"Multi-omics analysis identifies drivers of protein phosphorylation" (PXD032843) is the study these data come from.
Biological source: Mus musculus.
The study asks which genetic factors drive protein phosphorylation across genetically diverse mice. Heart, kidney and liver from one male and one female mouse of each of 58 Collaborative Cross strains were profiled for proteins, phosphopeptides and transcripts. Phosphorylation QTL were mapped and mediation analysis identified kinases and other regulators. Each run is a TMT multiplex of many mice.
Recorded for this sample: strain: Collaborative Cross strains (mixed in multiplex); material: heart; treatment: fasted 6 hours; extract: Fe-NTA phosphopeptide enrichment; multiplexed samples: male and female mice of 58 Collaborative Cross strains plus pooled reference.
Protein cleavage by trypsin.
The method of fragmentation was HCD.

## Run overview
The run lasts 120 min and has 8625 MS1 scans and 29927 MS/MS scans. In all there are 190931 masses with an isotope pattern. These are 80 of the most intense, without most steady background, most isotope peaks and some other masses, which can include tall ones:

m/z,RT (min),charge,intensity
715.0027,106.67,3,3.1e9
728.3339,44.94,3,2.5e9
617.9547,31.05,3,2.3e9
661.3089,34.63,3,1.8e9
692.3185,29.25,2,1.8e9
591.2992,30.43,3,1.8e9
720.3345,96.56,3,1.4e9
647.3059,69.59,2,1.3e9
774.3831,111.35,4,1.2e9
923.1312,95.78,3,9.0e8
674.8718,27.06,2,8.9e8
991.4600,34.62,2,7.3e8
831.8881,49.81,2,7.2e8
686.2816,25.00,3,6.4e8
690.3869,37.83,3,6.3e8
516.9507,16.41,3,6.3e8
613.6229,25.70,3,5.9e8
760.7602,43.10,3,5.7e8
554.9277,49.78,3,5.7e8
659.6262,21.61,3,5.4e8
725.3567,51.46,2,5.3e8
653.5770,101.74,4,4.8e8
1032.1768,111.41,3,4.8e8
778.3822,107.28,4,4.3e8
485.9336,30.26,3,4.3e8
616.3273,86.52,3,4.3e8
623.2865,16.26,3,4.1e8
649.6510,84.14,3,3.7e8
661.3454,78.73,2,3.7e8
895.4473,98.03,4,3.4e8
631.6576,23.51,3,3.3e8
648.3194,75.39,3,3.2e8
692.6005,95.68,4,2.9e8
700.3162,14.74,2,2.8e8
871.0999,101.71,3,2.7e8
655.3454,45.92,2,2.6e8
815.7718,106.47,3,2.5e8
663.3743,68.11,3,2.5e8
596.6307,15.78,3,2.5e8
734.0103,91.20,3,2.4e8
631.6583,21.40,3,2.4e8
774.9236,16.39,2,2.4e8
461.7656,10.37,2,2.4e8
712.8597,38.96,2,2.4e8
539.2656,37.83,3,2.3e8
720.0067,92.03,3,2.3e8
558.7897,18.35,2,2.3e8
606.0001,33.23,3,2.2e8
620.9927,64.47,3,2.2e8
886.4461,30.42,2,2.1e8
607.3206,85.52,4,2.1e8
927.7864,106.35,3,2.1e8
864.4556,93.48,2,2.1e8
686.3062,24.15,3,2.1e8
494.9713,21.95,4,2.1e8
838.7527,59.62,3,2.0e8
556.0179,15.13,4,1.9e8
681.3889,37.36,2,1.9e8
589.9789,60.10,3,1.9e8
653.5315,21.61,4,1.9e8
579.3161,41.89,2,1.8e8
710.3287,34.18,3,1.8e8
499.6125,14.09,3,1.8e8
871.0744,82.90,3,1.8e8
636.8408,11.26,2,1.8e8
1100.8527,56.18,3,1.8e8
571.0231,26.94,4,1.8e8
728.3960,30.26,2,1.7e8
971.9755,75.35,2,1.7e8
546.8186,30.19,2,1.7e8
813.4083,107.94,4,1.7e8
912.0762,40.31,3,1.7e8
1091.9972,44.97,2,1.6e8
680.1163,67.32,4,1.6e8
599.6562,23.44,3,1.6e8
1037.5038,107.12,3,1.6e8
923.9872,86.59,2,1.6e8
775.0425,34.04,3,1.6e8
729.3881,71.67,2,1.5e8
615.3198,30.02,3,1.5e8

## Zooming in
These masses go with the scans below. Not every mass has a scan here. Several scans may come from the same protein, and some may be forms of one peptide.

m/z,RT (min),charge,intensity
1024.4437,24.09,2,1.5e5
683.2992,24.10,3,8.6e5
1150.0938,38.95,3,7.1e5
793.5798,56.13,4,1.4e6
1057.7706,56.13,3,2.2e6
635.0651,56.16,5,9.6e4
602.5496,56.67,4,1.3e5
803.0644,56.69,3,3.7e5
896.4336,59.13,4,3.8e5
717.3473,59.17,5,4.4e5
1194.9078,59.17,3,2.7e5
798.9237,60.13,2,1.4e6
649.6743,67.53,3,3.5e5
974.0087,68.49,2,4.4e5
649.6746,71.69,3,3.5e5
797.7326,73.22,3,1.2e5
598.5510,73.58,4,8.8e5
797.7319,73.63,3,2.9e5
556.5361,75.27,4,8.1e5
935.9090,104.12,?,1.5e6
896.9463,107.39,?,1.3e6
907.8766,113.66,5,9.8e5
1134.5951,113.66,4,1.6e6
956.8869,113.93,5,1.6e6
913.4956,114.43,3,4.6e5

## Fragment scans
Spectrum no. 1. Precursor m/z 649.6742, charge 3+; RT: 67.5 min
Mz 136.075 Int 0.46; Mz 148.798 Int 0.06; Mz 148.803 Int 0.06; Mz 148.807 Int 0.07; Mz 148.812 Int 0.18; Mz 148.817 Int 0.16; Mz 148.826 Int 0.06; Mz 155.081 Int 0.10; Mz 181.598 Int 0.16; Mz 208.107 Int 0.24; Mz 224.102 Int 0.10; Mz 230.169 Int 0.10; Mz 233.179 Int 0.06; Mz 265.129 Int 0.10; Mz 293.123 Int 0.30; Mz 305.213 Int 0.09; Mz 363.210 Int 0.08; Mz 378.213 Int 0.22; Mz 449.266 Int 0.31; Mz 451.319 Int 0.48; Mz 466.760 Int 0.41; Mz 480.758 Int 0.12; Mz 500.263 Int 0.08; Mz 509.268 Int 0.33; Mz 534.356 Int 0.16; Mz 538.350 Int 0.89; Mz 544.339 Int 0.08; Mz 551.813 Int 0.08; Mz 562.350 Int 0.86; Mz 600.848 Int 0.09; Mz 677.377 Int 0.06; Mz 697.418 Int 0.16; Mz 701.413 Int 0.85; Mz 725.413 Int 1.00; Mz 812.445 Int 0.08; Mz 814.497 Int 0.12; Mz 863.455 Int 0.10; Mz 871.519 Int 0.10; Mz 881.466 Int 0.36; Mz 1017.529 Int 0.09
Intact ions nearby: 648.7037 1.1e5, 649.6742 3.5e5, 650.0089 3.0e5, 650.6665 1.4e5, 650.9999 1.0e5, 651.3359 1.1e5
Annotated peaks:
* 451.319 = y1 +K[+304.2071]
* 538.350 = y2 +S
* 701.413 = y3 +Y
* 814.497 = y4 +L
* 871.519 = y5 +G
* 449.266 = b2 +[+304.2071]-GS
* 562.350 = b3 +I
* 725.413 = b4 +Y
* 812.445 = b5 +S
* 544.339 = b3-H2O
* 881.466 = b6-H3PO4
* 534.356 = a3
* 697.418 = a4
* 155.081 = int. PG
* 136.075 = immonium Y
* 305.213 = cleaved tag
Likeliest peptide: [+304.2071]-GSIYSS[+79.9663]PGLYSK[+304.2071]
Probability: 0.98
Other contenders: -
From: Fermitin family homolog 2 (Fermt2, Q8CIB5)

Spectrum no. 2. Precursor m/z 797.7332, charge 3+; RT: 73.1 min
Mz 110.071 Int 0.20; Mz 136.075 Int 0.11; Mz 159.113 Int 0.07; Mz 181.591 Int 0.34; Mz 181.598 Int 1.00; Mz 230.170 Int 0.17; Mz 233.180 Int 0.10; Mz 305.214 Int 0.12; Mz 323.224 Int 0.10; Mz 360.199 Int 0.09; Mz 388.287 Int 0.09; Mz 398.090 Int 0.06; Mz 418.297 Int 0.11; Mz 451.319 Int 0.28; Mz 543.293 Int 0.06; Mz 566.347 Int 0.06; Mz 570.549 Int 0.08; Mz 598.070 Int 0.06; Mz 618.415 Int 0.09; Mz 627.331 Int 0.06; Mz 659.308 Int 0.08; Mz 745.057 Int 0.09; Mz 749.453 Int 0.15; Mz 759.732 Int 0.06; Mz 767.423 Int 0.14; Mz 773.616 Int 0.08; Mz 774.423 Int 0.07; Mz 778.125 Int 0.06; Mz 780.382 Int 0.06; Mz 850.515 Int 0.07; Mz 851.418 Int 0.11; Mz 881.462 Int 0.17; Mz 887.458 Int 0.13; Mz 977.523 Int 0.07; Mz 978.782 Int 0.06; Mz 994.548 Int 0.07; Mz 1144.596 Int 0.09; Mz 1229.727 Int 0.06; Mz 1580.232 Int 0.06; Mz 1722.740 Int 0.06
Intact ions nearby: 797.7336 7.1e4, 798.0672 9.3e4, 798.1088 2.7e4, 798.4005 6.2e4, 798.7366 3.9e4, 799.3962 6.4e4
Annotated peaks:
* 451.319 = y1 +K[+304.2071]
* 566.347 = y2 +D
* 767.423 = y4 +NS
* 881.462 = y5 +N
* 994.548 = y6 +L
* 418.297 = b1 +[+304.2071]-L
* 618.415 = b3 +SI
* 749.453 = b4 +M
* 850.515 = b5 +T
* 977.523 = y6-NH3
* 110.071 = immonium H
* 305.214 = cleaved tag
Likeliest peptide: [+304.2071]-LSIMTS[+79.9663]ENHLNNSDK[+304.2071]
Probability: 0.90
Other contenders: [+304.2071]-LSIMT[+79.9663]SENHLNNSDK[+304.2071], 0.05
The site of the modification is ambiguous.
From: Fermitin family homolog 2 (Fermt2, Q8CIB5)

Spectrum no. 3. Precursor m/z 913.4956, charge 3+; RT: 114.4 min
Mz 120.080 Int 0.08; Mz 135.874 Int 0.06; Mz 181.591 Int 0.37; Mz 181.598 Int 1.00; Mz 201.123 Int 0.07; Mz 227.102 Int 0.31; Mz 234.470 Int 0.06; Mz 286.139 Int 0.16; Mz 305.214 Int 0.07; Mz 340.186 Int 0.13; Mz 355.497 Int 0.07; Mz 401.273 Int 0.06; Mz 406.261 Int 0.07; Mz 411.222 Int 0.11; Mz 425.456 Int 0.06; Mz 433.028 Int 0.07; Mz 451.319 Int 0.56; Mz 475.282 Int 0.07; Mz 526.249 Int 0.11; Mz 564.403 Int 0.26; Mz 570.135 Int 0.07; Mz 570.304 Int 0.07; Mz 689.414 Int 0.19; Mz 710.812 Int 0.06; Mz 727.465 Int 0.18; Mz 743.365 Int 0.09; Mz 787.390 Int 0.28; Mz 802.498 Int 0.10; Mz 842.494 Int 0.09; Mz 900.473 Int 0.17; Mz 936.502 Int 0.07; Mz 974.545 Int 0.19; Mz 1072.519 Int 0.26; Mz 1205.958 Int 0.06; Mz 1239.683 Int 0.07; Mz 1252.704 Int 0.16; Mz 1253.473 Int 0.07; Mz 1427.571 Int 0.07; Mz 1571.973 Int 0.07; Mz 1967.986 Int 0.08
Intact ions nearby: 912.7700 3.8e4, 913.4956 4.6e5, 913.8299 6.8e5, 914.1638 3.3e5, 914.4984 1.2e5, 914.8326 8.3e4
Annotated peaks:
* 451.319 = y1 +K[+304.2071]
* 564.403 = y2 +I
* 727.465 = y3 +Y
* 842.494 = y4 +D
* 1252.704 = y8
* 406.261 = b1 +[+304.2071]-T
* 787.390 = b4 +S[+79.9663]TI
* 900.473 = b5 +L
* 1072.519 = b7 +GD
* 475.282 = b2-H3PO4
* 689.414 = b4-H3PO4
* 802.498 = b5-H3PO4
* 974.545 = b7-H3PO4
* 201.123 = int. SI
* 227.102 = int. PE
* 286.139 = int. LGD
* 340.186 = int. IPE
* 411.222 = int. PELA
* 526.249 = int. PELAD
* 305.214 = cleaved tag
Likeliest peptide: [+304.2071]-TS[+79.9663]TILGDITSIPELADYIK[+304.2071]
Probability: 0.80
Other contenders: [+304.2071]-TST[+79.9663]ILGDITSIPELADYIK[+304.2071], 0.15
The site of the modification is ambiguous.
From: Fermitin family homolog 2 (Fermt2, Q8CIB5)

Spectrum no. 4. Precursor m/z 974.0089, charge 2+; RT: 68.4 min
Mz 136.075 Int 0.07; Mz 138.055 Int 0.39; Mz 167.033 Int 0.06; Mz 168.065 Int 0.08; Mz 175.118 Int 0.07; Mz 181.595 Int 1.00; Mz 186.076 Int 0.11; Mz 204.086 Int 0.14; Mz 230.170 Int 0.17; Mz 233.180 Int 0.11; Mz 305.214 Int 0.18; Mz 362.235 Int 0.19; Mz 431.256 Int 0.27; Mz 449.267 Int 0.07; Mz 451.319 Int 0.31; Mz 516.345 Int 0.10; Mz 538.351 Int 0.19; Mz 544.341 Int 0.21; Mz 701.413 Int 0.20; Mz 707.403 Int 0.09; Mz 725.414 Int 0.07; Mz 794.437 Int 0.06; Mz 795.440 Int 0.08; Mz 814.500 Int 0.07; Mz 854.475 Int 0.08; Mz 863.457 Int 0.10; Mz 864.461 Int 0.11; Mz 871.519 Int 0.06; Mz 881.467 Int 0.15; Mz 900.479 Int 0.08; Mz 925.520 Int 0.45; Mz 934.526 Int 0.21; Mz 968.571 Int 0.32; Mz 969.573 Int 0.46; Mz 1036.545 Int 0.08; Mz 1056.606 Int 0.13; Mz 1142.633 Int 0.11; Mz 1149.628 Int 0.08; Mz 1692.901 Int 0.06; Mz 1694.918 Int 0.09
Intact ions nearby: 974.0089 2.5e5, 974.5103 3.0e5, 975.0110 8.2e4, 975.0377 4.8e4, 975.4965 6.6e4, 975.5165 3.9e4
Same neutral mass as scan 1, at another charge. A modification may sit on another residue here, which would move the fragments between the two sites. The peaks in common include scan 1's y1, y2, y3, y4 and y5.
Annotated peaks:
* 451.319 = y1 +K[+304.2071]
* 538.351 = y2 +S
* 701.413 = y3 +Y
* 814.500 = y4 +L
* 871.519 = y5 +G
* 968.571 = y6 +P
* 1142.633 = y8 +SS
* 362.235 = b1 +[+304.2071]-G
* 431.256 = b2-H3PO4
* 544.341 = b3-H3PO4
* 707.403 = b4-H3PO4
* 794.437 = b5-H3PO4
* 881.467 = b6-H3PO4
* 136.075 = immonium Y
* 305.214 = cleaved tag
Likeliest peptide: [+304.2071]-GS[+79.9663]IYSSPGLYSK[+304.2071]
Probability: 0.65
Other contenders: [+304.2071]-GSIYSS[+79.9663]PGLYSK[+304.2071], 0.20; [+304.2071]-GSIYS[+79.9663]SPGLYSK[+304.2071], 0.15
The site of the modification is ambiguous.
From: Fermitin family homolog 2 (Fermt2, Q8CIB5)

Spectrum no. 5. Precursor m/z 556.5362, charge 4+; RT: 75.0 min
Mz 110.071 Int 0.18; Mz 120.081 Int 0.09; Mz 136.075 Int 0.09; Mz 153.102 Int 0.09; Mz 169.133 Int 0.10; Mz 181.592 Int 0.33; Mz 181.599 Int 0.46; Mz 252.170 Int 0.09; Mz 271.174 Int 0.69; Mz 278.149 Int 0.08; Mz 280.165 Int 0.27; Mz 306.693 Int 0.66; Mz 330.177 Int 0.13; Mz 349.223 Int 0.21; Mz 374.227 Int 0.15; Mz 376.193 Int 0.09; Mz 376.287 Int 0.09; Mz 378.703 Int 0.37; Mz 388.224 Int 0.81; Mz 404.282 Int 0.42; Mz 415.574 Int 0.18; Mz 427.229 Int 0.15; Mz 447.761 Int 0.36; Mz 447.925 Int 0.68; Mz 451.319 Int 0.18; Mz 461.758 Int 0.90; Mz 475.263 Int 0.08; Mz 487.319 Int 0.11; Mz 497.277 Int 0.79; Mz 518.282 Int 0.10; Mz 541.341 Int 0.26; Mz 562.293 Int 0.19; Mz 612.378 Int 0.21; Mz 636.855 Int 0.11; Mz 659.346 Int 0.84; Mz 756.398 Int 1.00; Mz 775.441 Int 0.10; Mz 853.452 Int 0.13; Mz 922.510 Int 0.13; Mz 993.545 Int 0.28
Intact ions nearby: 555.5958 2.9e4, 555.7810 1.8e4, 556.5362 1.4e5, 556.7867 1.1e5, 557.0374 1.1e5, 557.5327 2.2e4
Annotated peaks:
* 376.193 = y4
* 475.263 = y5 +V
* 562.293 = y6 +S
* 659.346 = y7 +P
* 330.177 = y7++
* 756.398 = y8 +P
* 378.703 = y8++
* 853.452 = y9 +P
* 427.229 = y9++
* 404.282 = b1 +[+304.2071]-V
* 541.341 = b2 +H
* 271.174 = b2++
* 612.378 = b3 +A
* 306.693 = b3++
* 775.441 = b4 +Y
* 388.224 = b4++
* 922.510 = b5 +F
* 461.758 = b5++
* 993.545 = b6 +A
* 497.277 = b6++
* 518.282 = y11-H3PO4++
* 636.855 = b9-H3PO4++
* 376.287 = a1
* 110.071 = immonium H
* 120.081 = immonium F
* 136.075 = immonium Y
Likeliest peptide: [+304.2071]-VHAYFAPVT[+79.9663]PPPSVGGSR
Probability: 0.99
Other contenders: -
From: F-box/LRR-repeat protein 20 (Fbxl20, Q9CZV8)

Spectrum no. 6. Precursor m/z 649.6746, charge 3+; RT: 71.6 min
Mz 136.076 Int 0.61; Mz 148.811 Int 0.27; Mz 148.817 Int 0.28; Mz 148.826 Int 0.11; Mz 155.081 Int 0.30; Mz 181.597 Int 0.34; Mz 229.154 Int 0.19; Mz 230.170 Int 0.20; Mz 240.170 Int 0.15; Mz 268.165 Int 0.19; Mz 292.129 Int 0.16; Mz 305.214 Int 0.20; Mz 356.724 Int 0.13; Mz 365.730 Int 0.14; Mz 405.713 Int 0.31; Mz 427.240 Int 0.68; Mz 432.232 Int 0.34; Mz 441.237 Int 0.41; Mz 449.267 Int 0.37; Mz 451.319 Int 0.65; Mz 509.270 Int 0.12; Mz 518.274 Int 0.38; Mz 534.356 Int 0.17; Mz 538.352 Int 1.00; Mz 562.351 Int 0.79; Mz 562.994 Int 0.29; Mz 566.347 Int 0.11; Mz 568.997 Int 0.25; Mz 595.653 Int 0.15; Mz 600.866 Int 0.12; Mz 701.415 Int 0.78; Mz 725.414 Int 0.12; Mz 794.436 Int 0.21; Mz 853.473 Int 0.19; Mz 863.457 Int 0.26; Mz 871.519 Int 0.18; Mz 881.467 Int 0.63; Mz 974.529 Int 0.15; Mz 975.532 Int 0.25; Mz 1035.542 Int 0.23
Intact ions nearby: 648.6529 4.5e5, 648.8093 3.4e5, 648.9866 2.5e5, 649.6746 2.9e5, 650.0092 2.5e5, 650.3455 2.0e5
Same precursor as scan 1, but 4 min later. A modification may sit on another residue here, which would move the fragments between the two sites. Shared peaks include that scan's b2, b3, b4, y1, y2, y3 and y5.
Annotated peaks:
* 451.319 = y1 +K[+304.2071]
* 538.352 = y2 +S
* 701.415 = y3 +Y
* 871.519 = y5 +GL
* 449.267 = b2 +[+304.2071]-GS
* 562.351 = b3 +I
* 725.414 = b4 +Y
* 794.436 = b5-H3PO4
* 881.467 = b6-H3PO4
* 1035.542 = b8-H3PO4
* 534.356 = a3
* 155.081 = int. PG
* 268.165 = int. PGL
* 136.076 = immonium Y
* 305.214 = cleaved tag
Likeliest peptide: [+304.2071]-GSIYS[+79.9663]SPGLYSK[+304.2071]
Probability: 0.60
Other contenders: [+304.2071]-GSIYSS[+79.9663]PGLYSK[+304.2071], 0.40
The site of the modification is ambiguous.
From: Fermitin family homolog 2 (Fermt2, Q8CIB5)

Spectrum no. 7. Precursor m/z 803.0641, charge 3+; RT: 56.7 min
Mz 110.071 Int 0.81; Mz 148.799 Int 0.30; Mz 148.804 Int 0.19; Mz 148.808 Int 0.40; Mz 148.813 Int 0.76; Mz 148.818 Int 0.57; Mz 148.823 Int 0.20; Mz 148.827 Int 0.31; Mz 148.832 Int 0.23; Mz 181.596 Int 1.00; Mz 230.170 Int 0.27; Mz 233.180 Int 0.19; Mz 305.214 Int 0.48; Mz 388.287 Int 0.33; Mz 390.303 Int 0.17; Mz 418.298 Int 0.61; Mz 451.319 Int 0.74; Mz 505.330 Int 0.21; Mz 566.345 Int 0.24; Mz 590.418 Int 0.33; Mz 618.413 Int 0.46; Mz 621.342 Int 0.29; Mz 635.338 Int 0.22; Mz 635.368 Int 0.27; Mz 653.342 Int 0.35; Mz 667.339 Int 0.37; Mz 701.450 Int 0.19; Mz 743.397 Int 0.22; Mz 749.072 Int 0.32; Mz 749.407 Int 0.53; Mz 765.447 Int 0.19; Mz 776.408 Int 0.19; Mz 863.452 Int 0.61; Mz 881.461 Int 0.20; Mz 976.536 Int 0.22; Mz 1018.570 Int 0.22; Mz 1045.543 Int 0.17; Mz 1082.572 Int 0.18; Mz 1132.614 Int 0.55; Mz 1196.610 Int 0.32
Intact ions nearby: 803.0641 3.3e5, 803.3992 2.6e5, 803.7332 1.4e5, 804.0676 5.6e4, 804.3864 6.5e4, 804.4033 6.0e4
Against scan 2, this peptide measures about 15.99 Da heavier. Shared peaks include scan 2's b1, b3, y1 and y2. Moved by the same mass: that scan's b4 to 765.447.
Annotated peaks:
* 451.319 = y1 +K[+304.2071]
* 566.345 = y2 +D
* 418.298 = b1 +[+304.2071]-L
* 505.330 = b2 +S
* 618.413 = b3 +I
* 765.447 = b4 +M[+15.9949]
* 1082.572 = b7 +TSE
* 1196.610 = b8 +N
* 667.339 = b9++ +H
* 635.368 = y3-H3PO4
* 749.407 = y4-H3PO4
* 863.452 = y5-H3PO4
* 976.536 = y6-H3PO4
* 701.450 = b4-CH4SO
* 1018.570 = b7-CH4SO
* 1132.614 = b8-CH4SO
* 390.303 = a1
* 590.418 = a3
* 110.071 = immonium H
* 305.214 = cleaved tag
Likeliest peptide: [+304.2071]-LSIM[+15.9949]TSENHLNNS[+79.9663]DK[+304.2071]
Probability: 0.99
Other contenders: -
From: Fermitin family homolog 2 (Fermt2, Q8CIB5)

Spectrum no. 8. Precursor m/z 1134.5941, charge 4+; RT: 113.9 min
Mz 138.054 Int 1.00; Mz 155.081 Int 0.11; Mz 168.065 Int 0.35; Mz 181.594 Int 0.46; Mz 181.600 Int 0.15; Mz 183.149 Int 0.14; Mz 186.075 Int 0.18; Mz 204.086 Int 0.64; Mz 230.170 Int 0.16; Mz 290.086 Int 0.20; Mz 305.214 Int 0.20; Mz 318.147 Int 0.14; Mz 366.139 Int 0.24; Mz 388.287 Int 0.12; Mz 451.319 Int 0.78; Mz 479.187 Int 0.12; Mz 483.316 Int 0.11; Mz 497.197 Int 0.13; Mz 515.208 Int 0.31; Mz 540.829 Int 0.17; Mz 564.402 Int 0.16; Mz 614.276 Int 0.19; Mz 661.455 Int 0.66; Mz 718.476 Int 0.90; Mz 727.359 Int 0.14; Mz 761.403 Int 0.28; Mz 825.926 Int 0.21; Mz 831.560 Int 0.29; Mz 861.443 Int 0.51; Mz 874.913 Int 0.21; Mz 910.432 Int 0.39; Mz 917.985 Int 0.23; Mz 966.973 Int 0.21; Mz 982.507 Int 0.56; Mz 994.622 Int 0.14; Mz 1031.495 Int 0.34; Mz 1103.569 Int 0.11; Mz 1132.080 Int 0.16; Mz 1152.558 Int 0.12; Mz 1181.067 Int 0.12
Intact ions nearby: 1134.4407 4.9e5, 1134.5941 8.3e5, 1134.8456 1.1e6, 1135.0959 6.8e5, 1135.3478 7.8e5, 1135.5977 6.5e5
Annotated peaks:
* 451.319 = y1 +K[+304.2071]
* 564.402 = y2 +L
* 661.455 = y3 +P
* 718.476 = y4 +G
* 831.560 = y5 +I
* 994.622 = y6 +Y
* 483.316 = b3++ +[+304.2071]-K[+304.2071]LD
* 540.829 = b4++ +D
* 874.913 = b9++
* 910.432 = b10++ +A
* 966.973 = b11++ +L
* 1031.495 = b12++ +E
* 1152.558 = b14++ +LE
* 1181.067 = b15++ +G
* 761.403 = b8-H3PO4++
* 825.926 = b9-H3PO4++
* 861.443 = b10-H3PO4++
* 917.985 = b11-H3PO4++
* 982.507 = b12-H3PO4++
* 1103.569 = b14-H3PO4++
* 1132.080 = b15-H3PO4++
* 155.081 = int. GP
* 515.208 = int. PGSGTD
* 305.214 = cleaved tag
Likeliest peptide: [+304.2071]-K[+304.2071]LDDQS[+79.9663]EDEALELEGPLIMPGSGTDVLYIGPLK[+304.2071]
Probability: 0.90
Other contenders: -
From: a variant or close relative of Fermitin family homolog 2 (Fermt2, Q8CIB5)

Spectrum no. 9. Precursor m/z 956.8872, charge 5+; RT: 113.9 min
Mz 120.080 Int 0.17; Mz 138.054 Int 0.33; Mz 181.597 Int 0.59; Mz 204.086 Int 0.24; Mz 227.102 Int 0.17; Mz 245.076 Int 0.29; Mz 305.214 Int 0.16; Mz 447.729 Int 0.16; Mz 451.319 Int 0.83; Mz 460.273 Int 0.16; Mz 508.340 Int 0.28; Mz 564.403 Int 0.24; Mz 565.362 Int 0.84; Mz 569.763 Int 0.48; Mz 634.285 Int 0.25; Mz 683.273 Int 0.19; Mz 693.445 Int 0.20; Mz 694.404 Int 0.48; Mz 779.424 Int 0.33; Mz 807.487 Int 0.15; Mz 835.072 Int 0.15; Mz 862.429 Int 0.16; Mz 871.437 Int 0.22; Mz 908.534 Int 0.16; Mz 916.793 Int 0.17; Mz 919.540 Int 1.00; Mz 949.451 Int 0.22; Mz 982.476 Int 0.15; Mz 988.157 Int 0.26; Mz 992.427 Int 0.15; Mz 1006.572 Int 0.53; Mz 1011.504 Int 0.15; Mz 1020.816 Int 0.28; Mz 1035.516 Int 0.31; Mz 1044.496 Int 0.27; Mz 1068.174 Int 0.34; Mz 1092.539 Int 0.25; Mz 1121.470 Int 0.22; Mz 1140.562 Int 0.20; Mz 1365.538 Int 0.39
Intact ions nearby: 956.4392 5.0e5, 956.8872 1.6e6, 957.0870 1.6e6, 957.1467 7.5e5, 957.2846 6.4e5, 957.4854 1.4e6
Annotated peaks:
* 451.319 = y1 +K[+304.2071]
* 508.340 = y2 +G
* 565.362 = y3 +G
* 694.404 = y4 +E
* 807.487 = y5 +L
* 908.534 = y6 +T
* 305.214 = cleaved tag
Likeliest peptide: [+304.2071]-LSIMT[+79.9663]SENHLNNSDK[+304.2071]EVDEVDAALSDLEITLEGGK[+304.2071] isolated at M+1
Probability: 0.20
Other contenders: [+304.2071]-LSIMTS[+79.9663]ENHLNNSDK[+304.2071]EVDEVDAALSDLEITLEGGK[+304.2071] isolated at M+1, 0.15; [+304.2071]-LS[+79.9663]IMTSENHLNNSDK[+304.2071]EVDEVDAALSDLEITLEGGK[+304.2071] isolated at M+1, 0.15; anything else, 0.50
The site of the modification is ambiguous.
From: Fermitin family homolog 2 (Fermt2, Q8CIB5), if the peptide is right

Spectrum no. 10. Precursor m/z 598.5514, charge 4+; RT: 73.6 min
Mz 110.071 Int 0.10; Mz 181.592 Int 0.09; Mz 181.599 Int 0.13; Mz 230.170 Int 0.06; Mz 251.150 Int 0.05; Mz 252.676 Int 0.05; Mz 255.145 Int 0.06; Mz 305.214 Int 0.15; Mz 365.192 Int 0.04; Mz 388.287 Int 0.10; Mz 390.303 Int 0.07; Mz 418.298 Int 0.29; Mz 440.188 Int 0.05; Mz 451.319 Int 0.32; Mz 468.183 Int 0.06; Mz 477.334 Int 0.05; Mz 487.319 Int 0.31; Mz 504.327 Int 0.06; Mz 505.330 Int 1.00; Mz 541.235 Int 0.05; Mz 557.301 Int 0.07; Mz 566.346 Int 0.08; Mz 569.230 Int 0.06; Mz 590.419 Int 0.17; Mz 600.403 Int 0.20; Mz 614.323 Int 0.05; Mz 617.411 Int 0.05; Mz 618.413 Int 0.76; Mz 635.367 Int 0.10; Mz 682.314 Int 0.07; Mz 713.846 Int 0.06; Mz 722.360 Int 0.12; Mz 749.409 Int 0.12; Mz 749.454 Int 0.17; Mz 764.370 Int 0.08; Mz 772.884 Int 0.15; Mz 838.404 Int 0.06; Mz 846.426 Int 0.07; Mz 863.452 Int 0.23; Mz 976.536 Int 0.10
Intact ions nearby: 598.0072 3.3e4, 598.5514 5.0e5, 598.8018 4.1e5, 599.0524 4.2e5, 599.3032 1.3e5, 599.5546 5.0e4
The same neutral mass as scan 2, at another charge and at about the same time. A modification may sit on another residue here, which would move the fragments between the two sites. The peaks in common include that scan's b1, b3, b4, y1 and y2.
Annotated peaks:
* 451.319 = y1 +K[+304.2071]
* 566.346 = y2 +D
* 418.298 = b1 +[+304.2071]-L
* 505.330 = b2 +S
* 618.413 = b3 +I
* 749.454 = b4 +M
* 635.367 = y3-H3PO4
* 749.409 = y4-H3PO4
* 863.452 = y5-H3PO4
* 976.536 = y6-H3PO4
* 557.301 = y7-H3PO4++
* 614.323 = y8-H3PO4++
* 722.360 = y10-H3PO4++
* 772.884 = y11-H3PO4++
* 838.404 = y12-H3PO4++
* 487.319 = b2-H2O
* 600.403 = b3-H2O
* 390.303 = a1
* 477.334 = a2
* 590.419 = a3
* 251.150 = int. HL
* 365.192 = int. NHL
* 468.183 = int. SENH
* 110.071 = immonium H
* 305.214 = cleaved tag
Likeliest peptide: [+304.2071]-LSIMTSENHLNNS[+79.9663]DK[+304.2071]
Probability: 0.99
Other contenders: -
From: Fermitin family homolog 2 (Fermt2, Q8CIB5)

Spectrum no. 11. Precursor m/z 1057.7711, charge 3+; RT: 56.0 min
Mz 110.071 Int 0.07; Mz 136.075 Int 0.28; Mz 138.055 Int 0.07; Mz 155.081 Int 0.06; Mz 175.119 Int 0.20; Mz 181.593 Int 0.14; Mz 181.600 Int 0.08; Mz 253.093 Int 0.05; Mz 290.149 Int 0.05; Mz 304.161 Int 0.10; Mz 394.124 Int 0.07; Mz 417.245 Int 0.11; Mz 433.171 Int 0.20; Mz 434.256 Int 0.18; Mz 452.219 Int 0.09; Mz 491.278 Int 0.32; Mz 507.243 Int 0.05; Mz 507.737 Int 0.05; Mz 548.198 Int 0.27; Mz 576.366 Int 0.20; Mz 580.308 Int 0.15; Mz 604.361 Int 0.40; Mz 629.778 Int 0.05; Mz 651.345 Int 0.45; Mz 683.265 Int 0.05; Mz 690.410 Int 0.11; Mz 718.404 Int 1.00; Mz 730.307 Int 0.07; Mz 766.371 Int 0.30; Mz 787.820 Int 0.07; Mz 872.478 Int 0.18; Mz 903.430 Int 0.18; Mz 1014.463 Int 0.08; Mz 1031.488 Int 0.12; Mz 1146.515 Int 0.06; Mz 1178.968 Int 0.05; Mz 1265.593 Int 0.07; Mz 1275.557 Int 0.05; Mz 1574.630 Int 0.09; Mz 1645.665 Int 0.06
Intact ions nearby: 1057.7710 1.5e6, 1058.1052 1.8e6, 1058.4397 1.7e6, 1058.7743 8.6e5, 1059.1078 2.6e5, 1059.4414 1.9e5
Annotated peaks:
* 175.119 = y1 +R
* 304.161 = y2 +E
* 417.245 = y3 +L
* 580.308 = y4 +Y
* 651.345 = y5 +A
* 766.371 = y6 +D
* 903.430 = y7 +H
* 452.219 = y7++
* 1031.488 = y8 +Q
* 1146.515 = y9 +D
* 1275.557 = y10 +E
* 434.256 = b1 +[+304.2071]-E
* 491.278 = b2 +G
* 604.361 = b3 +I
* 718.404 = b4 +N
* 872.478 = b6 +PG
* 1265.593 = b9 +YDD
* 1014.463 = y8-NH3
* 507.243 = y8-H2O++
* 507.737 = y8-NH3++
* 730.307 = y12-H3PO4++
* 1574.630 = y13-H3PO4
* 787.820 = y13-H3PO4++
* 1645.665 = y14-H3PO4
* 576.366 = a3
* 690.410 = a4
* 155.081 = int. PG
* 253.093 = int. HD
* 394.124 = int. YDD
* 433.171 = int. PGYD
* 548.198 = int. PGYDD
* 110.071 = immonium H
* 136.075 = immonium Y
Likeliest peptide: [+304.2071]-EGINPGYDDYADS[+79.9663]DEDQHDAYLER
Probability: 0.99
Other contenders: -
From: FACT complex subunit SSRP1 (Ssrp1, Q08943)

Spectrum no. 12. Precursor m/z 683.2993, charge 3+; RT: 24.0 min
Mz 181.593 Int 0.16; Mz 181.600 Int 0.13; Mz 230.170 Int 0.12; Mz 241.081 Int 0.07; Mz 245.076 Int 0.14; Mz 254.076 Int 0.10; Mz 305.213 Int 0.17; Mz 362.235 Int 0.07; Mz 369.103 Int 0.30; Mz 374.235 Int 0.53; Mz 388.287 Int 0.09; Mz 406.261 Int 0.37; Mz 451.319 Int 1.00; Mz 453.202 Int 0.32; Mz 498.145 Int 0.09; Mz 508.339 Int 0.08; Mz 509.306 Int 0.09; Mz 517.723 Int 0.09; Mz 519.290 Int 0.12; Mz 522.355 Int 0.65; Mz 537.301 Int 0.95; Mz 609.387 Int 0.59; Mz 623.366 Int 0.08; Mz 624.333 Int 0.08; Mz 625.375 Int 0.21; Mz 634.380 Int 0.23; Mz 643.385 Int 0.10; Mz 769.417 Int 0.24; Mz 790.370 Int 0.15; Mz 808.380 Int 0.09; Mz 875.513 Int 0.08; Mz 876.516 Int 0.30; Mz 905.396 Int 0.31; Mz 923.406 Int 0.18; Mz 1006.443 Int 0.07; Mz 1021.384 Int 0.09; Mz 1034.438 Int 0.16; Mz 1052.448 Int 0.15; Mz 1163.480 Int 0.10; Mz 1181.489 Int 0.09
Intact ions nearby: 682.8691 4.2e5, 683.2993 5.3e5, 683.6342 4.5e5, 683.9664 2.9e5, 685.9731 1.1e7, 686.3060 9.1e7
Annotated peaks:
* 451.319 = y1 +K[+304.2071]
* 522.355 = y2 +A
* 609.387 = y3 +S
* 769.417 = y4 +C[+57.0215]
* 406.261 = b1 +[+304.2071]-T
* 537.301 = b2 +M
* 624.333 = b3 +S
* 1021.384 = b6 +S[+79.9663]DD
* 519.290 = b2-H2O
* 808.380 = b5-H3PO4
* 923.406 = b6-H3PO4
* 1052.448 = b7-H3PO4
* 1181.489 = b8-H3PO4
* 509.306 = a2
* 245.076 = int. DE
* 305.213 = cleaved tag
Likeliest peptide: [+304.2071]-TMSS[+79.9663]DDEEC[+57.0215]SAK[+304.2071]
Probability: 0.98
Other contenders: -
From: Integrator complex subunit 10 (Ints10, Q8K2A7)

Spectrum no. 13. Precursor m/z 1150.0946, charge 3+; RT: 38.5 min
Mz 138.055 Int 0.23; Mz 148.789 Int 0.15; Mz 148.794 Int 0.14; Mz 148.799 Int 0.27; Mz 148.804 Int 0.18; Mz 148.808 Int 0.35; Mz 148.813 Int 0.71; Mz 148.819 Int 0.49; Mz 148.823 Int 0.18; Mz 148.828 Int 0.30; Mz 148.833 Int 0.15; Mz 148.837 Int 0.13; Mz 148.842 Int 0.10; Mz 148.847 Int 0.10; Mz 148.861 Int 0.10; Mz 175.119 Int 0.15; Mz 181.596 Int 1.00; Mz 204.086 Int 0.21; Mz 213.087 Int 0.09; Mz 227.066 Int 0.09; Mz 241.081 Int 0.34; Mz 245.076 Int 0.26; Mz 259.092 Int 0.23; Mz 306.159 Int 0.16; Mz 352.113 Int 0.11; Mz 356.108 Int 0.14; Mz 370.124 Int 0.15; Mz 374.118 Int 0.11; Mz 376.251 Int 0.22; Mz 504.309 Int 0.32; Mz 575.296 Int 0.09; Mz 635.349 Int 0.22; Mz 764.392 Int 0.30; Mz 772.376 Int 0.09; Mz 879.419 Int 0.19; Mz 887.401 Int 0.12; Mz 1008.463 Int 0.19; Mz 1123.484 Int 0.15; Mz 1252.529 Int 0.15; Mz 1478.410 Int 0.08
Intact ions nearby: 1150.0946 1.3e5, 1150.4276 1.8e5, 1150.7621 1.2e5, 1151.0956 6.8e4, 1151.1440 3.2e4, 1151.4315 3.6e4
Annotated peaks:
* 175.119 = y1 +R
* 306.159 = y2 +M
* 376.251 = b1 +[+304.2071]-A
* 504.309 = b2 +Q
* 635.349 = b3 +M
* 764.392 = b4 +E
* 879.419 = b5 +D
* 1008.463 = b6 +E
* 1123.484 = b7 +D
* 1252.529 = b8 +E
* 575.296 = y5-H3PO4
* 356.108 = int. EDE-H2O
* 374.118 = int. EDE
Likeliest peptide: [+304.2071]-AQMEDEDEEEEEEEDEEDNM[+15.9949]S[+79.9663]TVMR
Probability: 0.65
Other contenders: [+304.2071]-AQMEDEDEEEEEEEDEEDNM[+15.9949]ST[+79.9663]VMR, 0.20
The site of the modification is ambiguous.
From: ATP-binding cassette sub-family C member 9 (Abcc9, P70170)

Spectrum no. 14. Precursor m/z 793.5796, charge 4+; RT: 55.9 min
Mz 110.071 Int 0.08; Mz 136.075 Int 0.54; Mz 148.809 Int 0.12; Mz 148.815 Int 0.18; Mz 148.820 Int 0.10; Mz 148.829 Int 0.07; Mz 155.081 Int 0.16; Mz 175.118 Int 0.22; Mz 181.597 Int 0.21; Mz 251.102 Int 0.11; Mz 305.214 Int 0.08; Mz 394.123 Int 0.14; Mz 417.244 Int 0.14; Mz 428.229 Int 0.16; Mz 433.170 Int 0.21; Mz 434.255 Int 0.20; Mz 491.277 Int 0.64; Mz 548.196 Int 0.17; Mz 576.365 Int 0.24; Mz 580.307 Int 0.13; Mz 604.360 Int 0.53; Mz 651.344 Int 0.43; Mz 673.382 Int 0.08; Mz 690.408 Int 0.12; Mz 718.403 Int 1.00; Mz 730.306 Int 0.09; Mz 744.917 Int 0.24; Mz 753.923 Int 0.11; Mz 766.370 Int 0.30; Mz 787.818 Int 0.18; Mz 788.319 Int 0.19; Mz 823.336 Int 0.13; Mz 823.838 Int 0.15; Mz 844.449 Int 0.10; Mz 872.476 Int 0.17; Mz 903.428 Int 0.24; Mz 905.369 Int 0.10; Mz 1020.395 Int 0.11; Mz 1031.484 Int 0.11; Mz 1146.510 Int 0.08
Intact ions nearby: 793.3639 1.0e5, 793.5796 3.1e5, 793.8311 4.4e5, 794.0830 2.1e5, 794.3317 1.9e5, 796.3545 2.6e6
Same neutral mass as scan 11, in a different charge state and at about the same time. Recurring here: scan 11's y1, y3, y4, y5, y6, y7, y8 and y9.
Annotated peaks:
* 175.118 = y1 +R
* 417.244 = y3 +LE
* 580.307 = y4 +Y
* 651.344 = y5 +A
* 766.370 = y6 +D
* 903.428 = y7 +H
* 1031.484 = y8 +Q
* 1146.510 = y9 +D
* 434.255 = b1 +[+304.2071]-E
* 491.277 = b2 +G
* 604.360 = b3 +I
* 718.403 = b4 +N
* 872.476 = b6 +PG
* 730.306 = y12-H3PO4++
* 787.818 = y13-H3PO4++
* 823.336 = y14-H3PO4++
* 576.365 = a3
* 690.408 = a4
* 155.081 = int. PG
* 394.123 = int. YDD
* 433.170 = int. PGYD
* 548.196 = int. PGYDD
* 110.071 = immonium H
* 136.075 = immonium Y
* 305.214 = cleaved tag
* 788.319 = y13-H3PO4++ 13C
* 823.838 = y14-H3PO4++ 13C
Likeliest peptide: [+304.2071]-EGINPGYDDYADS[+79.9663]DEDQHDAYLER
Probability: 0.99
Other contenders: -
From: FACT complex subunit SSRP1 (Ssrp1, Q08943)

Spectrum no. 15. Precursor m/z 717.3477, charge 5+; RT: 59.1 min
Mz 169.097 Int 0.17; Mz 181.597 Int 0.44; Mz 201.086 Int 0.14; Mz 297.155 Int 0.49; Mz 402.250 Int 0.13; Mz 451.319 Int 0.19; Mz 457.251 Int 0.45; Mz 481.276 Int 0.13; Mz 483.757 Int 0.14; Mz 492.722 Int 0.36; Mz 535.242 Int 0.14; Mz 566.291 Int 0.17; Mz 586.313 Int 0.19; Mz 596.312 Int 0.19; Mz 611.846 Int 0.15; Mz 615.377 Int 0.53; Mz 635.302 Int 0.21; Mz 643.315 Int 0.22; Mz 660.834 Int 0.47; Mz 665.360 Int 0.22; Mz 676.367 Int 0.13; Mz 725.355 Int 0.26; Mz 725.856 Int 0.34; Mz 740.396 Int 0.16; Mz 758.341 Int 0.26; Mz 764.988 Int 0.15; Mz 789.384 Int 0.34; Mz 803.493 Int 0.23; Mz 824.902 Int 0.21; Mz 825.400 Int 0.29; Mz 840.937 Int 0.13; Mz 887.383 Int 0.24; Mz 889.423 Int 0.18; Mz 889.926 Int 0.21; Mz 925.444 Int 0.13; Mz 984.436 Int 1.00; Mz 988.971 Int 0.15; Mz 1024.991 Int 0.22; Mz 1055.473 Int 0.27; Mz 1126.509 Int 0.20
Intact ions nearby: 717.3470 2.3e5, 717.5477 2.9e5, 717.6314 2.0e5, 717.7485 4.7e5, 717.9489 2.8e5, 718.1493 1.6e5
Annotated peaks:
* 457.251 = y5
* 643.315 = y7 +AD
* 758.341 = y8 +D
* 887.383 = y9 +E
* 984.436 = y10 +P
* 492.722 = y10++
* 1055.473 = y11 +A
* 1126.509 = y12 +A
* 483.757 = b6++
* 596.312 = b9++ +PGA
* 660.834 = b10++ +E
* 725.355 = b11++ +E
* 789.384 = b12++ +Q
* 824.902 = b13++ +A
* 889.423 = b14++ +E
* 988.971 = b16++ +AQ
* 615.377 = b4-H3PO4
* 611.846 = b10-H3PO4++
* 676.367 = b11-H3PO4++
* 740.396 = b12-H3PO4++
* 169.097 = int. AP
* 201.086 = int. AE
* 297.155 = int. QAP
* 481.276 = int. PAQLA
* 725.856 = b11++ 13C
* 825.400 = b13++ 13C
* 889.926 = b14++ 13C
Likeliest peptide: [+304.2071]-VAAS[+79.9663]PRPGAEEQAEAQAPAQLAAPEDADAGGPR
Probability: 0.99
Other contenders: -
From: General transcription factor 3C polypeptide 1 (Gtf3c1, Q8K284)

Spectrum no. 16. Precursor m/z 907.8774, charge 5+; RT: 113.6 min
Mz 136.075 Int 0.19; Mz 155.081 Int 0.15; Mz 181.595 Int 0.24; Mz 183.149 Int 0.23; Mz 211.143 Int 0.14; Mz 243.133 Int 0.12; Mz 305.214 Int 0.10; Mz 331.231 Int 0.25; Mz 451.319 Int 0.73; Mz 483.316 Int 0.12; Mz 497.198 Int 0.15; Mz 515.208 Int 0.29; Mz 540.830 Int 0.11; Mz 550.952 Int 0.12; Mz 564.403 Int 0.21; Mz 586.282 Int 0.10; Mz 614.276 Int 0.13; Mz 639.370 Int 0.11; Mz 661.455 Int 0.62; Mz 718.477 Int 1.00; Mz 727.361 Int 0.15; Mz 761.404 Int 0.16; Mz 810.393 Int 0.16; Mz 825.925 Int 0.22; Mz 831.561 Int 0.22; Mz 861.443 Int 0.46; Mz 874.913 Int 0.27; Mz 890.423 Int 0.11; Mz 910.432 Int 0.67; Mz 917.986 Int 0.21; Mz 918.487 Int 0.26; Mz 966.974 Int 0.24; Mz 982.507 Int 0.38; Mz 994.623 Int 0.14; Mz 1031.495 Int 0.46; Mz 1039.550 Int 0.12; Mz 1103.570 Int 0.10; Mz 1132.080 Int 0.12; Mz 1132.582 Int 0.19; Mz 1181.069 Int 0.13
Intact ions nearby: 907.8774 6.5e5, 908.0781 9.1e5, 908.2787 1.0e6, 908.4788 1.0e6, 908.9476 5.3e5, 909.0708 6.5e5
The same neutral mass as scan 8, in a different charge state and at about the same time. The peaks in common include that scan's b12++, b15++, y1, y2, y3, y4, y5 and y6.
Annotated peaks:
* 451.319 = y1 +K[+304.2071]
* 564.403 = y2 +L
* 661.455 = y3 +P
* 331.231 = y3++
* 718.477 = y4 +G
* 831.561 = y5 +I
* 994.623 = y6 +Y
* 483.316 = b3++ +[+304.2071]-K[+304.2071]LD
* 540.830 = b4++ +D
* 810.393 = b8++
* 874.913 = b9++ +E
* 910.432 = b10++ +A
* 966.974 = b11++ +L
* 1031.495 = b12++ +E
* 1181.069 = b15++ +LEG
* 639.370 = b6-H3PO4++
* 761.404 = b8-H3PO4++
* 825.925 = b9-H3PO4++
* 861.443 = b10-H3PO4++
* 917.986 = b11-H3PO4++
* 982.507 = b12-H3PO4++
* 1103.570 = b14-H3PO4++
* 1132.080 = b15-H3PO4++
* 155.081 = int. GP
* 183.149 = int. PL-CO
* 211.143 = int. PL
* 243.133 = int. LE
* 515.208 = int. PGSGTD
* 136.075 = immonium Y
* 305.214 = cleaved tag
* 918.487 = b11-H3PO4++ 13C
* 1132.582 = b15-H3PO4++ 13C
Likeliest peptide: [+304.2071]-K[+304.2071]LDDQS[+79.9663]EDEALELEGPLIMPGSGTDVLYIGPLK[+304.2071]
Probability: 0.99
Other contenders: -
From: a variant or close relative of Fermitin family homolog 2 (Fermt2, Q8CIB5)

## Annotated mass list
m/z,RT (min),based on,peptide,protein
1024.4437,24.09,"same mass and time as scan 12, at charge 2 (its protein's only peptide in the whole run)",[+304.2071]-TMSS[+79.9663]DDEEC[+57.0215]SAK[+304.2071],Ints10 (rests on one peptide)
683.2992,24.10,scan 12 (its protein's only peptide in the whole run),[+304.2071]-TMSS[+79.9663]DDEEC[+57.0215]SAK[+304.2071],Ints10 (rests on one peptide)
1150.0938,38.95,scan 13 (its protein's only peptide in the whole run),[+304.2071]-AQMEDEDEEEEEEEDEEDNM[+15.9949]S[+79.9663]TVMR (site uncertain),Abcc9 (rests on one peptide)
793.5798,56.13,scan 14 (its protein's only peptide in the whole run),[+304.2071]-EGINPGYDDYADS[+79.9663]DEDQHDAYLER,Ssrp1 (rests on one peptide)
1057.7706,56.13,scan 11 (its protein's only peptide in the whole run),[+304.2071]-EGINPGYDDYADS[+79.9663]DEDQHDAYLER,Ssrp1 (rests on one peptide)
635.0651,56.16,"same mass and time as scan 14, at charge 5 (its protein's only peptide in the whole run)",[+304.2071]-EGINPGYDDYADS[+79.9663]DEDQHDAYLER,Ssrp1 (rests on one peptide)
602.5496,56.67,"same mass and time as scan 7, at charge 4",[+304.2071]-LSIM[+15.9949]TSENHLNNS[+79.9663]DK[+304.2071],Fermt2
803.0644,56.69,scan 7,[+304.2071]-LSIM[+15.9949]TSENHLNNS[+79.9663]DK[+304.2071],Fermt2
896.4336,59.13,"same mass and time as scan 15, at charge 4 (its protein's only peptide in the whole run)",[+304.2071]-VAAS[+79.9663]PRPGAEEQAEAQAPAQLAAPEDADAGGPR,Gtf3c1 (rests on one peptide)
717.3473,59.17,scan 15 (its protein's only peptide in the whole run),[+304.2071]-VAAS[+79.9663]PRPGAEEQAEAQAPAQLAAPEDADAGGPR,Gtf3c1 (rests on one peptide)
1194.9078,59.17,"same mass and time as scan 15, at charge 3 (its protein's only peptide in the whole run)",[+304.2071]-VAAS[+79.9663]PRPGAEEQAEAQAPAQLAAPEDADAGGPR,Gtf3c1 (rests on one peptide)
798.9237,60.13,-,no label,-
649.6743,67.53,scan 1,[+304.2071]-GSIYSS[+79.9663]PGLYSK[+304.2071],Fermt2
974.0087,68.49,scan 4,[+304.2071]-GS[+79.9663]IYSSPGLYSK[+304.2071] (site uncertain),Fermt2
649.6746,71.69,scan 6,[+304.2071]-GSIYS[+79.9663]SPGLYSK[+304.2071] (site uncertain),Fermt2
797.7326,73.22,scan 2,[+304.2071]-LSIMTS[+79.9663]ENHLNNSDK[+304.2071] (site uncertain),Fermt2
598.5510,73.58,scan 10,[+304.2071]-LSIMTSENHLNNS[+79.9663]DK[+304.2071],Fermt2
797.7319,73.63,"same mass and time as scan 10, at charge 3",[+304.2071]-LSIMTSENHLNNS[+79.9663]DK[+304.2071],Fermt2
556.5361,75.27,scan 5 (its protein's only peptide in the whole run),[+304.2071]-VHAYFAPVT[+79.9663]PPPSVGGSR,Fbxl20 (rests on one peptide)
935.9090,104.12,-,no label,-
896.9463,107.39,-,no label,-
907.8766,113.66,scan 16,[+304.2071]-K[+304.2071]LDDQS[+79.9663]EDEALELEGPLIMPGSGTDVLYIGPLK[+304.2071],a variant or close relative of Fermt2
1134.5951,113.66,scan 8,[+304.2071]-K[+304.2071]LDDQS[+79.9663]EDEALELEGPLIMPGSGTDVLYIGPLK[+304.2071],a variant or close relative of Fermt2
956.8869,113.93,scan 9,[+304.2071]-LSIMT[+79.9663]SENHLNNSDK[+304.2071]EVDEVDAALSDLEITLEGGK[+304.2071] isolated at M+1 (only a guess),"Fermt2, if the peptide is right"
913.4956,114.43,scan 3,[+304.2071]-TS[+79.9663]TILGDITSIPELADYIK[+304.2071] (site uncertain),Fermt2

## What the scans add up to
- Scans 1, 2, 3, 4, 6, 7, 8, 10 and 16: 4 peptides of Fermitin family homolog 2 (Fermt2, Q8CIB5) or of its close relatives. Scan 9 may belong here too.